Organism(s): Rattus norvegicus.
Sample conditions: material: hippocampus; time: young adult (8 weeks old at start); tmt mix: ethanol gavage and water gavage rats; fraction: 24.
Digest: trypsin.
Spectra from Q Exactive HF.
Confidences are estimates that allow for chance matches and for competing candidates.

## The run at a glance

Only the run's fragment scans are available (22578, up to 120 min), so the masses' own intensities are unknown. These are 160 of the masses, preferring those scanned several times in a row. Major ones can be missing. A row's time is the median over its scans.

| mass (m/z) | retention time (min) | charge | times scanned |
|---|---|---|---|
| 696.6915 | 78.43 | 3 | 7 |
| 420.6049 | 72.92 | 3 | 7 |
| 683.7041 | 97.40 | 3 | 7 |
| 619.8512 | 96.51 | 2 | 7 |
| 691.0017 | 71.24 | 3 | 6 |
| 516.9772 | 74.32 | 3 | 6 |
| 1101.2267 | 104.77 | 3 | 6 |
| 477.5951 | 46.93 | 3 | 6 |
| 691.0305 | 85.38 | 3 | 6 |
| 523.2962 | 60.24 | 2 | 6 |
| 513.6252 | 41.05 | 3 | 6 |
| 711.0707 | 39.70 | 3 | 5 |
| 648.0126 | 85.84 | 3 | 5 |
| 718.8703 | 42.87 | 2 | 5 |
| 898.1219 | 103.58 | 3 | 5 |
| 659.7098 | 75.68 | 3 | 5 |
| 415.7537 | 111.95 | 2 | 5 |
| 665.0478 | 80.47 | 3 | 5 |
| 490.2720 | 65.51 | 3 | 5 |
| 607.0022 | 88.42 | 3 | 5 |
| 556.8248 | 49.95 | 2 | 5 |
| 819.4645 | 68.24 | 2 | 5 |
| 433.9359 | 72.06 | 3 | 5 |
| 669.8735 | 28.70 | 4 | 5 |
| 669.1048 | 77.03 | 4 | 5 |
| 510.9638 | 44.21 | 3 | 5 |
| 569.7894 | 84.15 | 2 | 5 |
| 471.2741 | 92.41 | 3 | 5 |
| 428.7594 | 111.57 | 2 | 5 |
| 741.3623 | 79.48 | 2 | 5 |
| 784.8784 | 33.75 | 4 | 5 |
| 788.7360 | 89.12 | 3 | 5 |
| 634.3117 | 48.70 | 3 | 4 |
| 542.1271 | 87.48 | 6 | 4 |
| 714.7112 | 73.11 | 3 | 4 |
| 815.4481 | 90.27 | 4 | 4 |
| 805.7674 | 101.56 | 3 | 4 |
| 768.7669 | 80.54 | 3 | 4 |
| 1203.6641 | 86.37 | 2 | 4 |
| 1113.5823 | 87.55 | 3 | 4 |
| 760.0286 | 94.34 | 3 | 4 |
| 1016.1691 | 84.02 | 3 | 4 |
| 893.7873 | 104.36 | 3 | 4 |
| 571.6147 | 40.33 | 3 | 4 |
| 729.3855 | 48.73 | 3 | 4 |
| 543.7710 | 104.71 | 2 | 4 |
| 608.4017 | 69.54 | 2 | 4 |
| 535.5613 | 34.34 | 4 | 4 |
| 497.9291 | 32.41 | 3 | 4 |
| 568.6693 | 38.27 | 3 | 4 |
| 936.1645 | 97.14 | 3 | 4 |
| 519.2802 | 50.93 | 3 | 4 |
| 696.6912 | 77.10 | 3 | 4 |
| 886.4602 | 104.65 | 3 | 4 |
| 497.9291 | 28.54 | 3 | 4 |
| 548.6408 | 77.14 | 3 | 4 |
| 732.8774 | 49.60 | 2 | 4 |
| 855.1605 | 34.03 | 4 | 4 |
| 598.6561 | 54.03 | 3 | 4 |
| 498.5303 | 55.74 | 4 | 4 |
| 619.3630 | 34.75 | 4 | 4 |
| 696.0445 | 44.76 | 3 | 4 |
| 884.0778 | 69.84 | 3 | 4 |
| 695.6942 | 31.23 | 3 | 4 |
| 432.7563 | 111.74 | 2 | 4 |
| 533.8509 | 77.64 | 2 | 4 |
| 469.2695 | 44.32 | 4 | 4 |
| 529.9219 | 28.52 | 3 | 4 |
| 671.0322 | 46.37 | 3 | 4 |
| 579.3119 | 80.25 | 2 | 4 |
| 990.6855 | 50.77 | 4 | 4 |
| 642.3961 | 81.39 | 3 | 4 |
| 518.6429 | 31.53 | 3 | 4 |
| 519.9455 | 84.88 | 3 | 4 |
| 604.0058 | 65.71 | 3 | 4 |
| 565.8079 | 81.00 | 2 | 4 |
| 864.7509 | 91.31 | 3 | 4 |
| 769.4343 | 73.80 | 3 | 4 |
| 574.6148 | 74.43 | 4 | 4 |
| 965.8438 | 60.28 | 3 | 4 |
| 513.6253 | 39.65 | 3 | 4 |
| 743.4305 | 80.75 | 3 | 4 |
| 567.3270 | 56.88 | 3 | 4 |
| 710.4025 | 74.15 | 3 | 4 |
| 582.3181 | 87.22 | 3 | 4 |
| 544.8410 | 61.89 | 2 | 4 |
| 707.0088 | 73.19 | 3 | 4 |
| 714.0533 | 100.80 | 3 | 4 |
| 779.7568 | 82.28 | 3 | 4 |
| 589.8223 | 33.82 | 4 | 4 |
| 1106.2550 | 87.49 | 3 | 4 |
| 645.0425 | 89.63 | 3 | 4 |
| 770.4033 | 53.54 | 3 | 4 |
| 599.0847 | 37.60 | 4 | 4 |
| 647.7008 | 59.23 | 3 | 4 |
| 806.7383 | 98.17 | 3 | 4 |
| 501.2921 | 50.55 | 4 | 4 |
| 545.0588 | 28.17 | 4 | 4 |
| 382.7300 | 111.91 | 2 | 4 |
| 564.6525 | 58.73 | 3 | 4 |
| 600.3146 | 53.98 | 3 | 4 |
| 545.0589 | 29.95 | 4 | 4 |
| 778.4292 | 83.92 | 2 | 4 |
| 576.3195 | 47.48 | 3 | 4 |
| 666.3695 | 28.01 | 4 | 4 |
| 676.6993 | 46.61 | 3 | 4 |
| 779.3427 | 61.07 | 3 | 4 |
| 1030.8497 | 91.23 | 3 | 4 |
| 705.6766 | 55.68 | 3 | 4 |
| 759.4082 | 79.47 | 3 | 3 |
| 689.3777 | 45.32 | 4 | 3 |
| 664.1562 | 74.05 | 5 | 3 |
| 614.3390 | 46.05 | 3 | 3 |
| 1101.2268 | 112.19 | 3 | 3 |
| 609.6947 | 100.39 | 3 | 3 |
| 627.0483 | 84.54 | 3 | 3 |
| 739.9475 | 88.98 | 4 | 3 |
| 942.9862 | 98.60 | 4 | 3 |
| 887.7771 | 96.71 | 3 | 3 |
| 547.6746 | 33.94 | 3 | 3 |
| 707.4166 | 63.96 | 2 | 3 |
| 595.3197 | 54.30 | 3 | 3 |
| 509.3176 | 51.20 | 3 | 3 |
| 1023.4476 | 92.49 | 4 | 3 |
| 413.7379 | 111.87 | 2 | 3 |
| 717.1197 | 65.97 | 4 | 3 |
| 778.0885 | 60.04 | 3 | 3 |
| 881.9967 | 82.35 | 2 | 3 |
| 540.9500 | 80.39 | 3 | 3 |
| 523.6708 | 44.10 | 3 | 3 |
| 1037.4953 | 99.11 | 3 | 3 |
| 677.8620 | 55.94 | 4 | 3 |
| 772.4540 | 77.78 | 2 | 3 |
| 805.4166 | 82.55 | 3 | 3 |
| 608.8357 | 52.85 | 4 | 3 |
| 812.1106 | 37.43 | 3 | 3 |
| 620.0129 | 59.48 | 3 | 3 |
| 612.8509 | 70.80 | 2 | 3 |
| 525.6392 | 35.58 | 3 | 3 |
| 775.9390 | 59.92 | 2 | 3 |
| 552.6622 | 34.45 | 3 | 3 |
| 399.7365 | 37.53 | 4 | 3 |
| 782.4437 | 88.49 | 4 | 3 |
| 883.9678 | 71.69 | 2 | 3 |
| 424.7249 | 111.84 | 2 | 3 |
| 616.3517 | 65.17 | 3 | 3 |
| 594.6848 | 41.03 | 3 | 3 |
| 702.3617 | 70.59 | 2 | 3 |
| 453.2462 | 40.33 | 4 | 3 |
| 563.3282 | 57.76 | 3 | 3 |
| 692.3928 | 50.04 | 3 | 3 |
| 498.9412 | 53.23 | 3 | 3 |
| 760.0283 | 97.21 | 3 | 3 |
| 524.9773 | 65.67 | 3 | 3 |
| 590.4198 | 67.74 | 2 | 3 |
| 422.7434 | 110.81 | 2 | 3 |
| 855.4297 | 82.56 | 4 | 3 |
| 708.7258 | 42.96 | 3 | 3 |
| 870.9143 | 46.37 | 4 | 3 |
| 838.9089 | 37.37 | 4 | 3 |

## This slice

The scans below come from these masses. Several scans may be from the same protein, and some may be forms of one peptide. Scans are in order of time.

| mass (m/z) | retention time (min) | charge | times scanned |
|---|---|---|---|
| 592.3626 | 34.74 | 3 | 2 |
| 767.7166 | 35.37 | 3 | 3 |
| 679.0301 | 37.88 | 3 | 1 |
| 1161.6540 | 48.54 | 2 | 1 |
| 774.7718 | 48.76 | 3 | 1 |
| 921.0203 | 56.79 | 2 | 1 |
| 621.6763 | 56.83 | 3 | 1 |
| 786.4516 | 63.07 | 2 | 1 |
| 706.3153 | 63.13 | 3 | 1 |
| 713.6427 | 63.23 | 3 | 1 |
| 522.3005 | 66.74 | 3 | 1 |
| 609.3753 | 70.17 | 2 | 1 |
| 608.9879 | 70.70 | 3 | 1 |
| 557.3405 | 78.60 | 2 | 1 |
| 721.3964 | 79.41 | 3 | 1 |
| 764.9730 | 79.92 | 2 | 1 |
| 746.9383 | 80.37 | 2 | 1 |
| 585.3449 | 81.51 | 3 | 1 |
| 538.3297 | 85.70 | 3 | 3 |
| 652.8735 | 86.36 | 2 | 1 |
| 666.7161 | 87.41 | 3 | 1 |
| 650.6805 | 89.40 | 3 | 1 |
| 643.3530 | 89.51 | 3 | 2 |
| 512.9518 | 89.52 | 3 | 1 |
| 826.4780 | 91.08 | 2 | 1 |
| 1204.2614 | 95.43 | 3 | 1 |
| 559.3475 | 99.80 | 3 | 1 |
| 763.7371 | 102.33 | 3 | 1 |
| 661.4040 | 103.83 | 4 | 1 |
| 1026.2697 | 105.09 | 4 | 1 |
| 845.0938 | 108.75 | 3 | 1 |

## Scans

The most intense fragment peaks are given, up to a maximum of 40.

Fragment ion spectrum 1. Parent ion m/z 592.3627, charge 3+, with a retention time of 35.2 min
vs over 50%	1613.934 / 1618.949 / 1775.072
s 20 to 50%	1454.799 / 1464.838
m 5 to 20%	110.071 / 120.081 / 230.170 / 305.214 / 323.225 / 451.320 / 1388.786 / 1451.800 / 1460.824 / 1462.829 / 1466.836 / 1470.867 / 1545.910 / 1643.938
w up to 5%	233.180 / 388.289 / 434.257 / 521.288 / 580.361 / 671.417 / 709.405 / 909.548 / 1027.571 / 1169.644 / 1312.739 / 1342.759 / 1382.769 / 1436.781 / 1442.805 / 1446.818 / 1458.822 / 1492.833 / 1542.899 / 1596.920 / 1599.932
First choice: (tmtpro)-ESIK(tmtpro)EEK(tmtpro)
Estimated probability: 90%
From: Translocation protein SEC62 (Sec62, Q7TP42)
Assigned peaks:
intact tag: 305.214
b1: 434.257
y1: 451.320
b2: 521.288
y2: 580.361
y6++: 671.417
y3: 709.405
prec: 1775.072

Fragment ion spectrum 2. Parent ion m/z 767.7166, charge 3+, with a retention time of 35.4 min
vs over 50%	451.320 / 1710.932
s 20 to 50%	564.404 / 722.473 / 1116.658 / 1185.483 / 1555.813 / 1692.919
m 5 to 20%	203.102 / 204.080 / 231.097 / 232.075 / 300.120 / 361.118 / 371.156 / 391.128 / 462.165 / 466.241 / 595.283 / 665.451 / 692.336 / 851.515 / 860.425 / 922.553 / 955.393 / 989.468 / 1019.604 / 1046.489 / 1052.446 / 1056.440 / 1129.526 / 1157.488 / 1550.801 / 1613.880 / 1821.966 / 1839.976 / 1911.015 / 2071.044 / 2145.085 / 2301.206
First choice: TEC(cam)AEPPRDEPPAEGTLK(tmtpro)
Estimated probability: 99%
From: Serine/threonine-protein phosphatase 5 (Ppp5c, P53042)
Assigned peaks:
a2: 203.102
C(cam)A-CO internal: 204.080
b2: 231.097
C(cam)A internal: 232.075
EC(cam)A internal: 361.118
b3: 391.128
y1: 451.320
b4: 462.165
PPRD internal: 466.241
y2: 564.404
PPRDE internal: 595.283
y3: 665.451
PPRDEP internal: 692.336
y4: 722.473
y5: 851.515
y6: 922.553
y7: 1019.604
b9: 1056.440
y8: 1116.658
a10: 1157.488
b10: 1185.483
y12: 1613.880
y13-H2O: 1692.919
y13: 1710.932
y14-H2O: 1821.966
y14: 1839.976
y15: 1911.015
y16: 2071.044

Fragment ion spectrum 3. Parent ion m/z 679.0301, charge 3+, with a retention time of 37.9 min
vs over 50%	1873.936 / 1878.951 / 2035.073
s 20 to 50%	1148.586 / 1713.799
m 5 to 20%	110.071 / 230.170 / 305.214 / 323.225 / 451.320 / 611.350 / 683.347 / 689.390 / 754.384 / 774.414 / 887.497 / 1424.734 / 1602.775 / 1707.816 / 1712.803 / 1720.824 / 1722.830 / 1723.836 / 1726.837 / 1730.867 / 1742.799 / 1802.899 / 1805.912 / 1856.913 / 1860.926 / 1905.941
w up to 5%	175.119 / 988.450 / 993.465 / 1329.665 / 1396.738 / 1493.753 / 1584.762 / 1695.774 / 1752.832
First choice: (tmtpro)-SASRPTEDLYC(cam)K(tmtpro)
Estimated probability: 90%
From: Laminin subunit alpha-5 (Lama5, F1MAN8)
Assigned peaks:
intact tag: 305.214
y1: 451.320
y2: 611.350
b4-NH3: 689.390
y3: 774.414
y4: 887.497
b8: 1148.586
y8: 1329.665
a10: 1396.738
b10: 1424.734
b11: 1584.762
prec: 2035.073

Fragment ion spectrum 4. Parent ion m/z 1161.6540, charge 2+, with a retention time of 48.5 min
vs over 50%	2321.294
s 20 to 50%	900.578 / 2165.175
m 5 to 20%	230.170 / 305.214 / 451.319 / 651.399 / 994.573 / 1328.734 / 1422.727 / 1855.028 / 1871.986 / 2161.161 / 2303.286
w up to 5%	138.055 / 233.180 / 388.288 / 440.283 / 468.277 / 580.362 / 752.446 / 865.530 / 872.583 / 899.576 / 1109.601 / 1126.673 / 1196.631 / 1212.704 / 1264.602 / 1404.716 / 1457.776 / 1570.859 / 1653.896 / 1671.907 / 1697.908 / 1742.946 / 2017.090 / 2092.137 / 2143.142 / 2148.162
First choice: (tmtpro)-YK(tmtpro)PESDELTAEK(tmtpro)
Estimated probability: 99%
From: Protein disulfide-isomerase (P4hb, P04785)
Assigned peaks:
intact tag: 305.214
a1: 440.283
y1: 451.319
b1: 468.277
y2: 580.362
y3: 651.399
y4: 752.446
y5: 865.530
a2: 872.583
b2: 900.578
y6: 994.573
y7: 1109.601
b4: 1126.673
y8: 1196.631
b6: 1328.734
y10-H2O: 1404.716
y10: 1422.727
b7: 1457.776
b8: 1570.859
b9-H2O: 1653.896
b9: 1671.907
b10: 1742.946
y11: 1855.028
b11: 1871.986

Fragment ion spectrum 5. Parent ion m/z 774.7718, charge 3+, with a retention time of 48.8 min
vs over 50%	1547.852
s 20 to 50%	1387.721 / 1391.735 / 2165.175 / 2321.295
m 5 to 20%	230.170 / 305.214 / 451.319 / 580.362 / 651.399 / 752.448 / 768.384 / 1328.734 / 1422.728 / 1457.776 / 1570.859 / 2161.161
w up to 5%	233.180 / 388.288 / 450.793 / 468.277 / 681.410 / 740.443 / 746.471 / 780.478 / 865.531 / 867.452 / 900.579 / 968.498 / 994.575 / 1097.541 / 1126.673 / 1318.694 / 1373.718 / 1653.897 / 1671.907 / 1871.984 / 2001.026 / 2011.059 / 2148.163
The same neutral mass as scan 4, in a different charge state and at about the same time. Shared peaks include that scan's b11, y1, y2, y3, y4, y5, y6 and y10.
First choice: (tmtpro)-YK(tmtpro)PESDELTAEK(tmtpro)
Estimated probability: 99%
From: Protein disulfide-isomerase (P4hb, P04785)
Assigned peaks:
intact tag: 305.214
b2++: 450.793
y1: 451.319
b1: 468.277
y2: 580.362
y3: 651.399
y4: 752.448
y5: 865.531
b2: 900.579
y6: 994.575
b4: 1126.673
b6: 1328.734
y10: 1422.728
b7: 1457.776
b8: 1570.859
b9-H2O: 1653.897
b9: 1671.907
b11: 1871.984

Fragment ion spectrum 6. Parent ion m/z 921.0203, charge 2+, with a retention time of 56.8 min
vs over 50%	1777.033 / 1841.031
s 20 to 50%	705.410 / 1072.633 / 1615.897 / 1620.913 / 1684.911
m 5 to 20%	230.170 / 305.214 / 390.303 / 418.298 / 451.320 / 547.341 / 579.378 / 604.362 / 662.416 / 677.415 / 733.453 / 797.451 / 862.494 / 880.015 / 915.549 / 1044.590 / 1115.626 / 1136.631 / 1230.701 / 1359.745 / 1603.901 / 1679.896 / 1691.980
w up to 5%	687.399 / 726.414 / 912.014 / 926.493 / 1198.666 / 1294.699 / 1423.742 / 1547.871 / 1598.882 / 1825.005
First choice: (tmtpro)-IEGTPLEAM(ox)QK(tmtpro)
Estimated probability: 99%
From: NADH dehydrogenase [ubiquinone] 1 beta subcomplex subunit 3 (Ndufb3, A0A8I5Y9A4)
Assigned peaks:
intact tag: 305.214
a1: 390.303
b1: 418.298
y1: 451.320
b2: 547.341
y2: 579.378
b3: 604.362
y3-CH4SO: 662.416
a4: 677.415
b4-H2O: 687.399
b4: 705.410
y3: 726.414
y4-CH4SO: 733.453
y4: 797.451
y5-CH4SO: 862.494
prec-H2O++: 912.014
b6: 915.549
y5: 926.493
b7: 1044.590
y7-CH4SO: 1072.633
b8: 1115.626
y7: 1136.631
b9-CH4SO: 1198.666
y9-CH4SO: 1230.701
y9: 1294.699
y10-CH4SO: 1359.745
y10: 1423.742
prec: 1841.031

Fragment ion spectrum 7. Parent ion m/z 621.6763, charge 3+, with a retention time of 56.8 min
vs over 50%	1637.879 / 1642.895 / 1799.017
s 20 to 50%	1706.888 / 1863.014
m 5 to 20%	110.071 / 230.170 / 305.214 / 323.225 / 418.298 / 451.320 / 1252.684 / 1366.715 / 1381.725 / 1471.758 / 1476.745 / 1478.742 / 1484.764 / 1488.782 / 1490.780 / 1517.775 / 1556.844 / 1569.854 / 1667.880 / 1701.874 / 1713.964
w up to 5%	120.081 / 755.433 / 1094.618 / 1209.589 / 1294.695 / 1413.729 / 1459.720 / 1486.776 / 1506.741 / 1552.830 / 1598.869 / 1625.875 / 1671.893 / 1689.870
First choice: no confident match

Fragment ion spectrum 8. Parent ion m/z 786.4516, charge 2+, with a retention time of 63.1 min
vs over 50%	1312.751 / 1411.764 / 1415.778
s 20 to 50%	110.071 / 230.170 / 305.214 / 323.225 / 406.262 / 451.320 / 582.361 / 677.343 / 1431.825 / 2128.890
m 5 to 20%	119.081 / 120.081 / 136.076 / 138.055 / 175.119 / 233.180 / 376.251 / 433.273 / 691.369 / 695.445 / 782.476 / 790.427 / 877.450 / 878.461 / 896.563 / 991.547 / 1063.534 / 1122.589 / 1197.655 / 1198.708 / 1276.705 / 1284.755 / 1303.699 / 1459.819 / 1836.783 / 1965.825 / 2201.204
First choice: (tmtpro)-AGEDLSIMK(tmtpro)
Estimated probability: 99%
From: Zinc finger ZZ-type and EF-hand domain containing 1 (Zzef1, D3ZG78)
Assigned peaks:
intact tag: 305.214
b1: 376.251
b2: 433.273
y1: 451.320
y2: 582.361
b4: 677.343
y3: 695.445
y4: 782.476
b5: 790.427

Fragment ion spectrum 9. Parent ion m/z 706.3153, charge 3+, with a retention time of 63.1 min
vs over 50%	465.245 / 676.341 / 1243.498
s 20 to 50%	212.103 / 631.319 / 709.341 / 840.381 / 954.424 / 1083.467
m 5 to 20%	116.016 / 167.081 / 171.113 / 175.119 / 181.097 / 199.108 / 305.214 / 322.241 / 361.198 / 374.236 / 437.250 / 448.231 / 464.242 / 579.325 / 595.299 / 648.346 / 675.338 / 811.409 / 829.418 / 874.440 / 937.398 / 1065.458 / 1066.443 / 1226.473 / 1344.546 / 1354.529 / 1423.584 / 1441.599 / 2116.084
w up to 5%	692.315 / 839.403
First choice: (tmtpro)-C(cam)PNPTC(cam)ENMNFSWR
Estimated probability: 99%
From: RNA-binding protein FUS (Fus, F7FDP3)
Assigned peaks:
PT-CO internal: 171.113
y1: 175.119
PT-H2O internal: 181.097
PT internal: 199.108
PN internal: 212.103
intact tag: 305.214
y2: 361.198
a1: 437.250
y3: 448.231
b1: 465.245
y4: 595.299
a3: 648.346
b3: 676.341
y5-NH3: 692.315
y5: 709.341
y6: 840.381
b5: 874.440
y7-NH3: 937.398
y7: 954.424
y8-H2O: 1065.458
y8-NH3: 1066.443
y8: 1083.467
y9-NH3: 1226.473
y9: 1243.498
y10: 1344.546
y11-H2O: 1423.584
y11: 1441.599

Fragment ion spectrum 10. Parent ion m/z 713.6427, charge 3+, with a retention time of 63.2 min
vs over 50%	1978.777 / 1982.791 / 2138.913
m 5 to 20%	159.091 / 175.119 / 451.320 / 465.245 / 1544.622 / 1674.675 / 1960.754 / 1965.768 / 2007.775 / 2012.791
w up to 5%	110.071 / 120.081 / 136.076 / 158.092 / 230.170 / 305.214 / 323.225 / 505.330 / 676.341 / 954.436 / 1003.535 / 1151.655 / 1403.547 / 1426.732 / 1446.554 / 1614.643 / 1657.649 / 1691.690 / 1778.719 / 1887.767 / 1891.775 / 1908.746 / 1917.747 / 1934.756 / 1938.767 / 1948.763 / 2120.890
Relative to scan 9, this peptide measures about 21.98 Da heavier. Recurring here: scan 9's b1, b3 and y1.
First choice: (tmtpro)-C(cam)PNPTC(cam)ENMNFSWR and a sodium ion in place of a proton (+21.982 Da), position not fixed by the fragments
Estimated probability: 90%
From: RNA-binding protein FUS (Fus, F7FDP3)
Assigned peaks:
Imm-F: 120.081
y1-NH3: 158.092
Imm-W: 159.091
y1: 175.119
intact tag: 305.214
b1: 465.245
b3: 676.341
y11-NH3: 1446.554
b10: 1544.622
y13-NH3: 1657.649
y13: 1674.675
b11: 1691.690
b12: 1778.719
prec: 2138.913

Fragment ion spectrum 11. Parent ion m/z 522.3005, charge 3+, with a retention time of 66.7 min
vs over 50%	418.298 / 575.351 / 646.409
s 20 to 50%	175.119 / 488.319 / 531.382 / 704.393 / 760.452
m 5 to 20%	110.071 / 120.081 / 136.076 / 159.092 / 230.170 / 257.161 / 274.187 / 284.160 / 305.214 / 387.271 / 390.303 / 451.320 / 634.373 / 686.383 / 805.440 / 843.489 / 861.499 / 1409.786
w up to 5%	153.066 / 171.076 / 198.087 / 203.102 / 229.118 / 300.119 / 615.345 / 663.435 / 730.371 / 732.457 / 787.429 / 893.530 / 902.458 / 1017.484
First choice: (tmtpro)-LLDNTESTLVR
Estimated probability: 99%
From: Laminin subunit alpha-5 (Lama5, F1MAN8)
Assigned peaks:
y1: 175.119
LD internal: 229.118
y2-NH3: 257.161
y2: 274.187
intact tag: 305.214
y3: 387.271
a1: 390.303
b1: 418.298
y4: 488.319
b2: 531.382
y5: 575.351
b3: 646.409
y6-H2O: 686.383
y6: 704.393
a4: 732.457
b4: 760.452
y7-H2O: 787.429
y7: 805.440
b5-H2O: 843.489
b5: 861.499
y8-NH3: 902.458
y9-NH3: 1017.484

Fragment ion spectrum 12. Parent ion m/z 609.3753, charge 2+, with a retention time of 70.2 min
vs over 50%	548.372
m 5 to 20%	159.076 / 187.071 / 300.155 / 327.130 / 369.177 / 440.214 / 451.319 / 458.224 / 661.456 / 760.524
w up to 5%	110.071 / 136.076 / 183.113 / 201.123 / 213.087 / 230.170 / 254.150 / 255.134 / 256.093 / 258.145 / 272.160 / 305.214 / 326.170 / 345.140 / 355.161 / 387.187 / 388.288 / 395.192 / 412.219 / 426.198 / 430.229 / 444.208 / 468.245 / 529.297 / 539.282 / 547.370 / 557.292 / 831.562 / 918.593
First choice: DALSAVLPK(tmtpro)
Estimated probability: 99%
From: cGMP-dependent 3',5'-cyclic phosphodiesterase (Pde2a, Q01062)
Assigned peaks:
a2: 159.076
LS-H2O internal: 183.113
b2: 187.071
LS internal: 201.123
SAV internal: 258.145
a3: 272.160
b3: 300.155
intact tag: 305.214
b4-H2O: 369.177
b4: 387.187
a5: 430.229
b5-H2O: 440.214
y1: 451.319
b5: 458.224
a6: 529.297
b6-H2O: 539.282
y2: 548.372
b6: 557.292
y3: 661.456
y4: 760.524
y5: 831.562
y6: 918.593

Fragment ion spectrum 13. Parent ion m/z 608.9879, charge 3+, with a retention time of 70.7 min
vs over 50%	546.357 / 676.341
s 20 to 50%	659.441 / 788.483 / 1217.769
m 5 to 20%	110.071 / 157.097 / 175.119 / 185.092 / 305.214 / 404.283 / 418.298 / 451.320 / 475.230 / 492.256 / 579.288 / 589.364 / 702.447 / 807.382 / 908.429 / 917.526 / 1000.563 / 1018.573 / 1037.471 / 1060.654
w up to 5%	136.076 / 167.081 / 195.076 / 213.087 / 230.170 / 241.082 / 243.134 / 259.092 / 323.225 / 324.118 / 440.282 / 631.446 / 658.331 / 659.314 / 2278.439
First choice: (tmtpro)-LQLEETMPSPYGR
Estimated probability: 99%
From: DNA topoisomerase 2 (Top2b, A0A8I5Y7L4)
Assigned peaks:
Imm-Y: 136.076
PS-CO internal: 157.097
PS-H2O internal: 167.081
y1: 175.119
PS internal: 185.092
EE-H2O internal: 241.082
LE internal: 243.134
EE internal: 259.092
intact tag: 305.214
b1: 418.298
y4-NH3: 475.230
y4: 492.256
b2: 546.357
y5: 579.288
a3: 631.446
y6-H2O: 658.331
y6-NH3: 659.314
b3: 659.441
y6: 676.341
b4: 788.483
y7: 807.382
y8: 908.429
b5: 917.526
b6-H2O: 1000.563
b6: 1018.573
y9: 1037.471

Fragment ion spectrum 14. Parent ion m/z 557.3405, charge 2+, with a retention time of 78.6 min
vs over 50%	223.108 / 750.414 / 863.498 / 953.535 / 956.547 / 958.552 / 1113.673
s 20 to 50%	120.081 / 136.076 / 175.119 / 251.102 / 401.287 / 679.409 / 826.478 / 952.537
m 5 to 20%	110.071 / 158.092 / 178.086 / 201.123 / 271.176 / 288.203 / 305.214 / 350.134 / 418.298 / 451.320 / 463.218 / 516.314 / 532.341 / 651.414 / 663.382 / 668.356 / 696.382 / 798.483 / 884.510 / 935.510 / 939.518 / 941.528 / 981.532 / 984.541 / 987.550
First choice: (tmtpro)-LGGFFIR
Estimated probability: 99%
From: Glycerol-3-phosphate acyltransferase 1, mitochondrial (Gpam, P97564)
Assigned peaks:
Imm-F: 120.081
y1-NH3: 158.092
y1: 175.119
y2-NH3: 271.176
y2: 288.203
intact tag: 305.214
b1: 418.298
b3: 532.341
a4: 651.414
b4: 679.409
y6: 696.382
a5: 798.483
b5: 826.478
prec: 1113.673

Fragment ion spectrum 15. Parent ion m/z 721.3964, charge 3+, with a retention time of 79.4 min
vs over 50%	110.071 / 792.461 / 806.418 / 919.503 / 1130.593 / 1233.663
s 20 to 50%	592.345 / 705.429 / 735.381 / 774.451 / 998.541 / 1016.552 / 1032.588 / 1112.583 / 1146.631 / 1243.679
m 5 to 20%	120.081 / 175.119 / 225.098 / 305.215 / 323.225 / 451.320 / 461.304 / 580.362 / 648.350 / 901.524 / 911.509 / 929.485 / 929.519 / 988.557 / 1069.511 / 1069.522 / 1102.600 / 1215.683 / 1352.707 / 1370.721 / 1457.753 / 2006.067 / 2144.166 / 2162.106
First choice: (tmtpro)-GVMISHSNIIASITGMAR
Estimated probability: 99%
From: Fatty acid CoA ligase Acsl3 (Acsl3, Q63151)
Assigned peaks:
Imm-H: 110.071
y1: 175.119
SH internal: 225.098
intact tag: 305.215
b2: 461.304
b3: 592.345
y6: 648.350
b4: 705.429
y7: 735.381
b5-H2O: 774.451
b5: 792.461
y8: 806.418
a6: 901.524
b6-H2O: 911.509
y9: 919.503
b6: 929.519
a7: 988.557
b7-H2O: 998.541
b7: 1016.552
y10: 1032.588
a8: 1102.600
b8-H2O: 1112.583
b8: 1130.593
y11: 1146.631
a9: 1215.683
y12: 1233.663
b9: 1243.679
y13-H2O: 1352.707
y13: 1370.721
y14: 1457.753

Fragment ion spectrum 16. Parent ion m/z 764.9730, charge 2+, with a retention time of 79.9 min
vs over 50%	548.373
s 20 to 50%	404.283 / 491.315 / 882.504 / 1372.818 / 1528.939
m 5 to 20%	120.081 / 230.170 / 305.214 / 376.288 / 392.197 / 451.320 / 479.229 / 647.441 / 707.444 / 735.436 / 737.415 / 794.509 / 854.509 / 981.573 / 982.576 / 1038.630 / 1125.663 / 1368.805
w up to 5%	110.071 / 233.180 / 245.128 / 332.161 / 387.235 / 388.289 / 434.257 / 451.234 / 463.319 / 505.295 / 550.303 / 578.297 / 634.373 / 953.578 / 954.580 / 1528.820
First choice: (tmtpro)-VSPFFVPK(tmtpro)
Estimated probability: 99%
From: 3-oxoacyl-[acyl-carrier-protein] synthase, mitochondrial (Oxsm, G3V6R7)
Assigned peaks:
Imm-F: 120.081
PF internal: 245.128
intact tag: 305.214
SPF internal: 332.161
a1: 376.288
PFF internal: 392.197
b1: 404.283
y1: 451.320
a2: 463.319
SPFF internal: 479.229
b2: 491.315
y2: 548.373
y3: 647.441
a4: 707.444
b4: 735.436
y4: 794.509
a5: 854.509
b5: 882.504
a6: 953.578
a6 iso1: 954.580
b6: 981.573
y6: 1038.630
y7: 1125.663
prec: 1528.939

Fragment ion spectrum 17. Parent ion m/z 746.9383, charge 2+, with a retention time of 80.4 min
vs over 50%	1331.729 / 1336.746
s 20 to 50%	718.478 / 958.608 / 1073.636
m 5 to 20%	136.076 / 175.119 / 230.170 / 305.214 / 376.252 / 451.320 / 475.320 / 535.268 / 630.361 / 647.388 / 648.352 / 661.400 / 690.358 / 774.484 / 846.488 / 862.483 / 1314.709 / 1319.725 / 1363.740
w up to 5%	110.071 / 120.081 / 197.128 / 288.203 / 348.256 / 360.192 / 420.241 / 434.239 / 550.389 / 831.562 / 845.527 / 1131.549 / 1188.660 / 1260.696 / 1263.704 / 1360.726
First choice: (tmtpro)-DDIVVPVYLR
Estimated probability: 99%
From: Ubiquitin carboxyl-terminal hydrolase 11 (Usp11, Q5D006)
Assigned peaks:
Imm-Y: 136.076
y1: 175.119
y2: 288.203
intact tag: 305.214
PVY internal: 360.192
b1: 420.241
y3-NH3: 434.239
b2: 535.268
y5-NH3: 630.361
y5: 647.388
b3: 648.352
y7: 845.527
b5: 846.488
y8: 958.608
y9: 1073.636

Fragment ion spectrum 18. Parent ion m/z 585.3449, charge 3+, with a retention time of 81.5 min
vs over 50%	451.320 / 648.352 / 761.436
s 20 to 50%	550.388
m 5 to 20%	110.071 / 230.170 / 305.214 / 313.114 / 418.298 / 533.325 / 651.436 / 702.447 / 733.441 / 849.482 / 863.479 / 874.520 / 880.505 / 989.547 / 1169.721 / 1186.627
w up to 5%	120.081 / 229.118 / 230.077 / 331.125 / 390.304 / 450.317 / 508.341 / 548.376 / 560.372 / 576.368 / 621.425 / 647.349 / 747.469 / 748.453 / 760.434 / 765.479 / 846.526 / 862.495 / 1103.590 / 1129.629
First choice: (tmtpro)-IDDLIDNTVK(tmtpro)
Estimated probability: 99%
From: Calcium dependent secretion activator 2 (Cadps2, A0A8I6GDI0)
Assigned peaks:
DL internal: 229.118
DN internal: 230.077
intact tag: 305.214
DNT-H2O internal: 313.114
DNT internal: 331.125
a1: 390.304
b1: 418.298
y1: 451.320
b2: 533.325
y2: 550.388
b3: 648.352
y3: 651.436
a4: 733.441
y4-H2O: 747.469
y4-NH3: 748.453
b4: 761.436
y4: 765.479
a5: 846.526
y5-H2O: 862.495
y5-NH3: 863.479
b5: 874.520
y5: 880.505
b6: 989.547
b7: 1103.590
b8-H2O: 1186.627

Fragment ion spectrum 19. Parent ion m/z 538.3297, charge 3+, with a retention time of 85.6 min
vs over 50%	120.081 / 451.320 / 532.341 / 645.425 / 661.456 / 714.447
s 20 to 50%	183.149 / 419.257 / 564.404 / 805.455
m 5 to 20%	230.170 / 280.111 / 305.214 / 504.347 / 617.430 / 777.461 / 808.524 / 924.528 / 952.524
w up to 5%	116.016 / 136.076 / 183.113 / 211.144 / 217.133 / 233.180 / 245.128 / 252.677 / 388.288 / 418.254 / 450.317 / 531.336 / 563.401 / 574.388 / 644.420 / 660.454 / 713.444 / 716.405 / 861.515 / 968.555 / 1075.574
First choice: (tmtpro)-NILC(cam)FPIK(tmtpro)
Estimated probability: 99%
From: cGMP-dependent 3',5'-cyclic phosphodiesterase (Pde2a, Q01062)
Assigned peaks:
Imm-F: 120.081
PI-CO internal: 183.149
PI internal: 211.144
FP-CO internal: 217.133
FP internal: 245.128
intact tag: 305.214
b1: 419.257
y1: 451.320
a2: 504.347
b2: 532.341
y2: 564.404
a3: 617.430
b3: 645.425
y3: 661.456
a4: 777.461
b4: 805.455
y4: 808.524
a5: 924.528
b5: 952.524
y5: 968.555

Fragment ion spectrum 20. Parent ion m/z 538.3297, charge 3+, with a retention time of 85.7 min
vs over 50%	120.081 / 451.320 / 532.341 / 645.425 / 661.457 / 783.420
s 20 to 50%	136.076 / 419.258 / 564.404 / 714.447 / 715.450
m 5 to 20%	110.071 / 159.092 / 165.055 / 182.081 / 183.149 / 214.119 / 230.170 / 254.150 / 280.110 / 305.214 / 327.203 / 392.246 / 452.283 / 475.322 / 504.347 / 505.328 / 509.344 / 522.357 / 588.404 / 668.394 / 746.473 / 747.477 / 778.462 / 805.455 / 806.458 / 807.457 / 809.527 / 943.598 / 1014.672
Same precursor as scan 19 and at about the same time. Shared peaks include scan 19's b1, b2, b3, b4, y1, y2 and y3.
First choice: (tmtpro)-NILC(cam)FPIK(tmtpro)
Estimated probability: 99%
From: cGMP-dependent 3',5'-cyclic phosphodiesterase (Pde2a, Q01062)
Assigned peaks:
Imm-F: 120.081
intact tag: 305.214
b1: 419.258
y1: 451.320
a2: 504.347
b2: 532.341
y2: 564.404
b3: 645.425
y3: 661.457
b4: 805.455

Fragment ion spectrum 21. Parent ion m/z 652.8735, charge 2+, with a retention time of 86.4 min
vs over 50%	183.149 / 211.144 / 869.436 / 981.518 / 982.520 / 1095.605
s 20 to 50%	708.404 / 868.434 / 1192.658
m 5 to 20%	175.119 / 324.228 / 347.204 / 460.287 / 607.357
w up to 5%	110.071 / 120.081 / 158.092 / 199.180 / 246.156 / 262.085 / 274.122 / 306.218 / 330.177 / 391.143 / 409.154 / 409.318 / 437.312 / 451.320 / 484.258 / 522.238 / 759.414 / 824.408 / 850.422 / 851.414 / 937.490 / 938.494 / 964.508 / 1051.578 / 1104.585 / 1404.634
First choice: IPILC(cam)TFLTAR
Estimated probability: 99%
From: Neurochondrin (Ncdn, O35095)
Assigned peaks:
Imm-F: 120.081
y1-NH3: 158.092
y1: 175.119
a2: 183.149
b2: 211.144
y2: 246.156
C(cam)T internal: 262.085
LC(cam) internal: 274.122
b3-H2O: 306.218
b3: 324.228
y3-NH3: 330.177
y3: 347.204
C(cam)TF-H2O internal: 391.143
C(cam)TF internal: 409.154
a4: 409.318
b4: 437.312
y4: 460.287
PILC(cam) internal: 484.258
LC(cam)TF internal: 522.238
y5: 607.357
y6: 708.404
y7-H2O: 850.422
y7-NH3: 851.414
y7: 868.434
y8: 981.518

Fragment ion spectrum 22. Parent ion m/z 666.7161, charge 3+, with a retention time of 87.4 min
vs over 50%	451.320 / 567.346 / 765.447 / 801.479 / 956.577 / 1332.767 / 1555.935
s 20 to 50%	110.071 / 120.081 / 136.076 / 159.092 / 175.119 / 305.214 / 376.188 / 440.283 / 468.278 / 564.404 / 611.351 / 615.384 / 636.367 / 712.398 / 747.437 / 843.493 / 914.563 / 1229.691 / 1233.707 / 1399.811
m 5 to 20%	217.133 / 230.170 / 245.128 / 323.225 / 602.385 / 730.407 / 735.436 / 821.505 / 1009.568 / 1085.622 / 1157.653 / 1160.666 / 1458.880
First choice: (tmtpro)-PSLQAIWSVTC(cam)K(tmtpro)
Estimated probability: 99%
From: Tectonin beta-propeller repeat-containing protein 1 (Tecpr1, Q3ZBA0)
Assigned peaks:
Imm-W: 159.092
intact tag: 305.214
y1: 451.320
b3: 602.385
y2: 611.351
y3: 712.398
b5: 801.479
b6: 914.563

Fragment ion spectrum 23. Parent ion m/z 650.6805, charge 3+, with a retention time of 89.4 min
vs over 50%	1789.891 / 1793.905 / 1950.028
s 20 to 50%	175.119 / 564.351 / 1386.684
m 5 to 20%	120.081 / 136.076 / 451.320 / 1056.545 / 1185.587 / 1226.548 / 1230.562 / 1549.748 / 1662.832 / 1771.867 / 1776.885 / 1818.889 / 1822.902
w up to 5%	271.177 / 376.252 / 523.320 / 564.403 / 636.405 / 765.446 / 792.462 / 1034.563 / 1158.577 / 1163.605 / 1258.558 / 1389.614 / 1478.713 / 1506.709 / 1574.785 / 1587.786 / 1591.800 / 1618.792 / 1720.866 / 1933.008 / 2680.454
First choice: (tmtpro)-AFLEENQLDYIIR and a sodium ion in place of a proton (+21.982 Da), position not fixed by the fragments
Estimated probability: 90%
From: Serine/threonine-protein phosphatase 5 (Ppp5c, P53042)
Assigned peaks:
Imm-F: 120.081
Imm-Y: 136.076
y1: 175.119
y2-NH3: 271.177
b1: 376.252
b2: 523.320
y4: 564.351
b3: 636.405
b4: 765.446
y6: 792.462
y8: 1034.563
b7: 1158.577
y9: 1185.587
b9: 1386.684
b10: 1549.748
y12: 1574.785
b11: 1662.832
prec: 1950.028

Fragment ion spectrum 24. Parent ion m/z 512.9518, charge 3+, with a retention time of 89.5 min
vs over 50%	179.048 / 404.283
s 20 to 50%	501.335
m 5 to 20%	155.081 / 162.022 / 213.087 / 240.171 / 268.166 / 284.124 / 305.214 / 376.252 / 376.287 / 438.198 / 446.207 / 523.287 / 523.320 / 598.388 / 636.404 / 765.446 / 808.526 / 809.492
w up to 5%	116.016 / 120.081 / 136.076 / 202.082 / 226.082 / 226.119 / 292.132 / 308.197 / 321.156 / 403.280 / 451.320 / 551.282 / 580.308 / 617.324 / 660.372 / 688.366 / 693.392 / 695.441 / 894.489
First choice: (tmtpro)-VPPPLPDAPGIC(cam)
Estimated probability: 99%
From: Microtubule-associated protein 1S (Map1s, P0C5W1)
Assigned peaks:
PG internal: 155.081
y1: 179.048
PD internal: 213.087
APG internal: 226.119
PGI internal: 268.166
PDA internal: 284.124
y2: 292.132
intact tag: 305.214
PPL internal: 308.197
a1: 376.287
b1: 404.283
PDAPG internal: 438.198
y4: 446.207
b2: 501.335
PDAPGI internal: 551.282
b3: 598.388
b4: 695.441
b5: 808.526

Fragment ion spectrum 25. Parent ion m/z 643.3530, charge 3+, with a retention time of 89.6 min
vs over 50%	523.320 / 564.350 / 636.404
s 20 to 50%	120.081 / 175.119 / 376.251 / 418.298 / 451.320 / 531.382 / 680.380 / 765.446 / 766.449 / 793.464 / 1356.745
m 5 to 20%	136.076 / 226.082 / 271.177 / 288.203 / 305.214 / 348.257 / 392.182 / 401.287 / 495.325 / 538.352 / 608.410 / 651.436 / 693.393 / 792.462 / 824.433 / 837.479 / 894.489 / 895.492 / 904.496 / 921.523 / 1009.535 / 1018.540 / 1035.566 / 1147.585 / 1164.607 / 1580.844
Relative to scan 23, the neutral mass is about 21.98 Da lighter. The peaks in common include that scan's b1, b2, b3, b4, y1, y4 and y6.
First choice: (tmtpro)-AFLEENQLDYIIR
Estimated probability: 99%
From: Serine/threonine-protein phosphatase 5 (Ppp5c, P53042)
Assigned peaks:
Imm-F: 120.081
Imm-Y: 136.076
y1: 175.119
y2-NH3: 271.177
y2: 288.203
intact tag: 305.214
a1: 348.257
b1: 376.251
LDY internal: 392.182
y3: 401.287
a2: 495.325
b2: 523.320
y4: 564.350
a3: 608.410
b3: 636.404
b4: 765.446
y6: 792.462
b5: 894.489

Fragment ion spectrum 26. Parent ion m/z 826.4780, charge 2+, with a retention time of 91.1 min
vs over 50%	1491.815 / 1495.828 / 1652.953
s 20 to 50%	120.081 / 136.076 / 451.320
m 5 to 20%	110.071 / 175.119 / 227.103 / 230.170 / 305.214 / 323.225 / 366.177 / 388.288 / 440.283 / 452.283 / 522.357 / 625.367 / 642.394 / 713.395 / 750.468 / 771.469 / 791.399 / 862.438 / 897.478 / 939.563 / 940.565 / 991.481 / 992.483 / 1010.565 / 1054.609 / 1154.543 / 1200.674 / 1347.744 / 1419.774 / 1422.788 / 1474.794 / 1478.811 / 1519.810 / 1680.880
First choice: (tmtpro)-FFNPSIPSLGLR
Estimated probability: 90%
From: Glycerol-3-phosphate acyltransferase 1, mitochondrial (Gpam, P97564)
Assigned peaks:
Imm-F: 120.081
y1: 175.119
intact tag: 305.214
b1: 452.283
y6-NH3: 625.367
y6: 642.394
b3: 713.395
b5: 897.478
y9: 939.563
y9 iso1: 940.565
b6: 1010.565
y11: 1200.674

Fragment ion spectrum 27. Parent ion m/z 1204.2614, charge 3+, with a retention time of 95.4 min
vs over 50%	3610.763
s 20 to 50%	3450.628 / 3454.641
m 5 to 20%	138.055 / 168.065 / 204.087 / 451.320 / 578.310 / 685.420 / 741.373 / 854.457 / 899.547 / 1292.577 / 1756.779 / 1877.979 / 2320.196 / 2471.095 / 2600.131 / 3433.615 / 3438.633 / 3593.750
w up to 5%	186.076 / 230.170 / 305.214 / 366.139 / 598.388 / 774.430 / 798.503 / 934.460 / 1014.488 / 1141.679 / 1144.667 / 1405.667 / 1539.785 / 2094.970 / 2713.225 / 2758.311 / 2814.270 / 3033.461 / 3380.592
First choice: (tmtpro)-DSAPVC(cam)PVDASGC(cam)FTEEVTHFVGQYVK(tmtpro) picked at isotope +3
Estimated probability: 60%
From: Isoleucine--tRNA ligase, cytoplasmic (Iars1, F1LS86), if the peptide is right
Assigned peaks:
intact tag: 305.214
y1: 451.320
b3: 578.310
b5: 774.430
b6: 934.460
y7: 1144.667

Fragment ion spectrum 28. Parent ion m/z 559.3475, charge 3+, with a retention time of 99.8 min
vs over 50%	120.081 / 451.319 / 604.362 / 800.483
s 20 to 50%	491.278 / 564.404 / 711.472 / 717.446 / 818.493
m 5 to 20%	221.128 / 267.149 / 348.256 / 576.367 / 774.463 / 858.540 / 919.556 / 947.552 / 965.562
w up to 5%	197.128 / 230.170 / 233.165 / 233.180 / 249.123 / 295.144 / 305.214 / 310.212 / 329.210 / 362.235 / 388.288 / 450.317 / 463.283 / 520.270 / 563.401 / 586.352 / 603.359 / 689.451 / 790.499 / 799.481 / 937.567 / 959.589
First choice: (tmtpro)-GELLTFFLK(tmtpro)
Estimated probability: 99%
From: Adenylate cyclase type 3 (Adcy3, P21932)
Assigned peaks:
Imm-F: 120.081
TF-CO internal: 221.128
TF internal: 249.123
FF-CO internal: 267.149
FF internal: 295.144
intact tag: 305.214
b1: 362.235
y1: 451.319
a2: 463.283
b2: 491.278
y2: 564.404
a3: 576.367
b3-H2O: 586.352
b3: 604.362
a4: 689.451
y3: 711.472
b4: 717.446
a5: 790.499
b5-H2O: 800.483
b5: 818.493
y4: 858.540
a6: 937.567
b6-H2O: 947.552
y5: 959.589
b6: 965.562

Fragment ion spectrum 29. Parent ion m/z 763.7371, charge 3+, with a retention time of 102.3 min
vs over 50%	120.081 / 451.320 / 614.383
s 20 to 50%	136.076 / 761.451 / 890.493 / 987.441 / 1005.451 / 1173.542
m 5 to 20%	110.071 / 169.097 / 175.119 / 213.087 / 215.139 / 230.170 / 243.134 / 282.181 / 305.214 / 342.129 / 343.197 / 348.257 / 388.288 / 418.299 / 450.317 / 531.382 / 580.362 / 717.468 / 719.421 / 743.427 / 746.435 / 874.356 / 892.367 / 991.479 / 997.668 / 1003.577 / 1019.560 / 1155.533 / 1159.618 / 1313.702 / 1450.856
First choice: IGDQEFDSLPALLEFYK(tmtpro)
Estimated probability: 99%
From: Adapter molecule crk (Crk, Q63768)
Assigned peaks:
Imm-F: 120.081
Imm-Y: 136.076
PA internal: 169.097
LE-CO internal: 215.139
LE internal: 243.134
LPA internal: 282.181
intact tag: 305.214
y1: 451.320
y2: 614.383
y3: 761.451
b8-H2O: 874.356
y4: 890.493
b8: 892.367
b9-H2O: 987.441
y5: 1003.577
b9: 1005.451
b11-H2O: 1155.533
b11: 1173.542

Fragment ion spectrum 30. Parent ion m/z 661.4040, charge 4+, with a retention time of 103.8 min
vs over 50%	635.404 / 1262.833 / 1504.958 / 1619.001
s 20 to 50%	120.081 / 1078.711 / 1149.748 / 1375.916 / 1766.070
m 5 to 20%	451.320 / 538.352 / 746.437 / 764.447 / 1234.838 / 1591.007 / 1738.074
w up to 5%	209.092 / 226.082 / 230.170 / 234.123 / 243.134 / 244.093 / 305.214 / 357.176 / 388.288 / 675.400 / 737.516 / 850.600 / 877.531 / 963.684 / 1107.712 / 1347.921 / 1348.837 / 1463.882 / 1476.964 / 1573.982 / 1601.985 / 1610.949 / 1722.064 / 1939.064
First choice: (tmtpro)-K(tmtpro)LIDALIENFLEPSK(tmtpro)
Estimated probability: 99%
From: RCG40012, isoform CRA_a (Pgm2l1, A6I6M0)
Assigned peaks:
Imm-F: 120.081
EN-H2O internal: 226.082
IE internal: 243.134
EN internal: 244.093
intact tag: 305.214
IEN internal: 357.176
y1: 451.320
y2: 538.352
y3: 635.404
b1: 737.516
y4-H2O: 746.437
y4: 764.447
b2: 850.600
y5: 877.531
b3: 963.684
b4: 1078.711
b5: 1149.748
a6: 1234.838
b6: 1262.833
a7: 1347.921
b7: 1375.916
a8: 1476.964
b8: 1504.958
a9: 1591.007
b9-NH3: 1601.985
b9: 1619.001
a10: 1738.074
b10: 1766.070

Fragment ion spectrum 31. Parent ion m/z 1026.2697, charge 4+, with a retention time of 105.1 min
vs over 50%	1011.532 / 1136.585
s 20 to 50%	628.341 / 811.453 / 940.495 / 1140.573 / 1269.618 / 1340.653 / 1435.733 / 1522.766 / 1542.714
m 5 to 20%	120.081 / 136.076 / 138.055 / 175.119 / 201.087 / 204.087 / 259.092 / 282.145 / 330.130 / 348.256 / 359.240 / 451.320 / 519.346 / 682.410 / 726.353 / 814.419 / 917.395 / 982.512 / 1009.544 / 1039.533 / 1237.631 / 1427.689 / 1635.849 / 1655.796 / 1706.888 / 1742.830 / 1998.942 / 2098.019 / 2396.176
First choice: (tmtpro)-TLYEEAEEASDISQQVANLAISPTTPGPAWPGDALR
Estimated probability: 99%
From: Neurochondrin (Ncdn, O35095)
Assigned peaks:
Imm-Y: 136.076
y1: 175.119
EA internal: 201.087
EE internal: 259.092
EEA internal: 330.130
y3: 359.240
b2: 519.346
y6: 628.341
b3: 682.410
b4: 811.453
y7: 814.419
b5: 940.495
y9: 982.512
b6: 1011.532
y10: 1039.533
y11: 1136.585
b7: 1140.573
y12: 1237.631
b8: 1269.618
b9: 1340.653
b10: 1427.689
y14: 1435.733
y15: 1522.766
b11: 1542.714
y16: 1635.849
b12: 1655.796
y17: 1706.888
b13: 1742.830
b15: 1998.942
b16: 2098.019
b19: 2396.176

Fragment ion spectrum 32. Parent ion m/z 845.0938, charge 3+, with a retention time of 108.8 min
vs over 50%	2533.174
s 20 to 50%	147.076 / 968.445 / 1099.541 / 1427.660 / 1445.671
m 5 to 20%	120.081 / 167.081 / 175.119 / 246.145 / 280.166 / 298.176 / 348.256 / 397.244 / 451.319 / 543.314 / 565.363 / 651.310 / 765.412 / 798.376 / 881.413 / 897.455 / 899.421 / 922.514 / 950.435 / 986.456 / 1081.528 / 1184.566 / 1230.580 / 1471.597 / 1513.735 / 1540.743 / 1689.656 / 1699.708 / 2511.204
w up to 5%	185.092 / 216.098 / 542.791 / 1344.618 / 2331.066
First choice: (tmtpro)-DAC(cam)FTSLMNTLMTSLPSLVQ
Estimated probability: 99%
From: Neurochondrin (Ncdn, O35095)
Assigned peaks:
Imm-F: 120.081
y1: 147.076
PS-H2O internal: 167.081
PS internal: 185.092
NT internal: 216.098
y2: 246.145
SLP-H2O internal: 280.166
SLP internal: 298.176
PSLV internal: 397.244
y5: 543.314
b3: 651.310
b4: 798.376
b5-H2O: 881.413
b5: 899.421
b6-H2O: 968.445
b6: 986.456
b7-H2O: 1081.528
b7: 1099.541
b8: 1230.580
b9: 1344.618
b10-H2O: 1427.660
b10: 1445.671
b11-H2O: 1540.743

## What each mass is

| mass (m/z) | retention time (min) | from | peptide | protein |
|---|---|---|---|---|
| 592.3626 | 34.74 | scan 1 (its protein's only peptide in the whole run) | (tmtpro)-ESIK(tmtpro)EEK(tmtpro) | Sec62 (rests on one peptide) |
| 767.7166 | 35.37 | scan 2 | TEC(cam)AEPPRDEPPAEGTLK(tmtpro) | Ppp5c |
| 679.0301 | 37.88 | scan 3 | (tmtpro)-SASRPTEDLYC(cam)K(tmtpro) | Lama5 |
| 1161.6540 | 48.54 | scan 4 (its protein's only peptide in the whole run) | (tmtpro)-YK(tmtpro)PESDELTAEK(tmtpro) | P4hb (rests on one peptide) |
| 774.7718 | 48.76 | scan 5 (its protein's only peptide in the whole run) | (tmtpro)-YK(tmtpro)PESDELTAEK(tmtpro) | P4hb (rests on one peptide) |
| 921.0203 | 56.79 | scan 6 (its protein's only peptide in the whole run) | (tmtpro)-IEGTPLEAM(ox)QK(tmtpro) | Ndufb3 (rests on one peptide) |
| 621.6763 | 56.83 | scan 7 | unknown | - |
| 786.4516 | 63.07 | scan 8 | (tmtpro)-AGEDLSIMK(tmtpro) | Zzef1 |
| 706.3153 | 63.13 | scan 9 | (tmtpro)-C(cam)PNPTC(cam)ENMNFSWR | Fus |
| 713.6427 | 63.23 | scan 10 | (tmtpro)-C(cam)PNPTC(cam)ENMNFSWR and a sodium ion in place of a proton (+21.982 Da), position not fixed by the fragments | Fus |
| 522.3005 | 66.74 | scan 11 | (tmtpro)-LLDNTESTLVR | Lama5 |
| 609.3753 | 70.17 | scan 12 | DALSAVLPK(tmtpro) | Pde2a |
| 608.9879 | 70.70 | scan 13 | (tmtpro)-LQLEETMPSPYGR | Top2b |
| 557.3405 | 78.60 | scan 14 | (tmtpro)-LGGFFIR | Gpam |
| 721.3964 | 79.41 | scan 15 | (tmtpro)-GVMISHSNIIASITGMAR | Acsl3 |
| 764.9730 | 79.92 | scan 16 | (tmtpro)-VSPFFVPK(tmtpro) | Oxsm |
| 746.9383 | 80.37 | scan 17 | (tmtpro)-DDIVVPVYLR | Usp11 |
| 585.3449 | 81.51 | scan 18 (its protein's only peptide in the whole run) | (tmtpro)-IDDLIDNTVK(tmtpro) | Cadps2 (rests on one peptide) |
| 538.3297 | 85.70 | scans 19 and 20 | (tmtpro)-NILC(cam)FPIK(tmtpro) | Pde2a |
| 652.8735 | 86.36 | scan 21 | IPILC(cam)TFLTAR | Ncdn |
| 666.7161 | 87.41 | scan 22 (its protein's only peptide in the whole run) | (tmtpro)-PSLQAIWSVTC(cam)K(tmtpro) | Tecpr1 (rests on one peptide) |
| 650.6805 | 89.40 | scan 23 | (tmtpro)-AFLEENQLDYIIR, carrying a sodium ion in place of a proton (+21.982 Da) at an undetermined site | Ppp5c |
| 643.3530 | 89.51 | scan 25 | (tmtpro)-AFLEENQLDYIIR | Ppp5c |
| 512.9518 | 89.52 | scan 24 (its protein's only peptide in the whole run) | (tmtpro)-VPPPLPDAPGIC(cam) | Map1s (rests on one peptide) |
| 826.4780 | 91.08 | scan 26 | (tmtpro)-FFNPSIPSLGLR | Gpam |
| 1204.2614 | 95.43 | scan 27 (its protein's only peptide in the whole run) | (tmtpro)-DSAPVC(cam)PVDASGC(cam)FTEEVTHFVGQYVK(tmtpro) picked at isotope +3 (uncertain) | Iars1, if the peptide is right (rests on one peptide) |
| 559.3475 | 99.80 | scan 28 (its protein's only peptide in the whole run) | (tmtpro)-GELLTFFLK(tmtpro) | Adcy3 (rests on one peptide) |
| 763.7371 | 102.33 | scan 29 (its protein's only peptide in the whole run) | IGDQEFDSLPALLEFYK(tmtpro) | Crk (rests on one peptide) |
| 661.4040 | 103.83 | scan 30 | (tmtpro)-K(tmtpro)LIDALIENFLEPSK(tmtpro) | Pgm2l1 |
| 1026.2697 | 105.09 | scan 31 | (tmtpro)-TLYEEAEEASDISQQVANLAISPTTPGPAWPGDALR | Ncdn |
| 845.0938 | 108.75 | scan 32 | (tmtpro)-DAC(cam)FTSLMNTLMTSLPSLVQ | Ncdn |

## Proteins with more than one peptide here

- Scans 2, 23 and 25: 2 peptides of Serine/threonine-protein phosphatase 5 (Ppp5c, P53042). These scans cover residues 9-26 and 413-425 of its 499 residues.
- Scans 3 and 11: 2 peptides of Laminin subunit alpha-5 (Lama5, F1MAN8). These scans cover residues 76-87 and 2265-2275 of its 3713 residues.
- Scans 12, 19 and 20: 2 peptides of cGMP-dependent 3',5'-cyclic phosphodiesterase (Pde2a, Q01062). These scans cover residues 60-68 and 489-496 of its 928 residues.
- Scans 14 and 26: 2 peptides of Glycerol-3-phosphate acyltransferase 1, mitochondrial (Gpam, P97564). These scans cover residues 78-89 and 271-277 of its 828 residues.
- Scans 21, 31 and 32: 3 peptides of Neurochondrin (Ncdn, O35095). These scans cover residues 130-140, 427-462 and 539-558 of its 729 residues.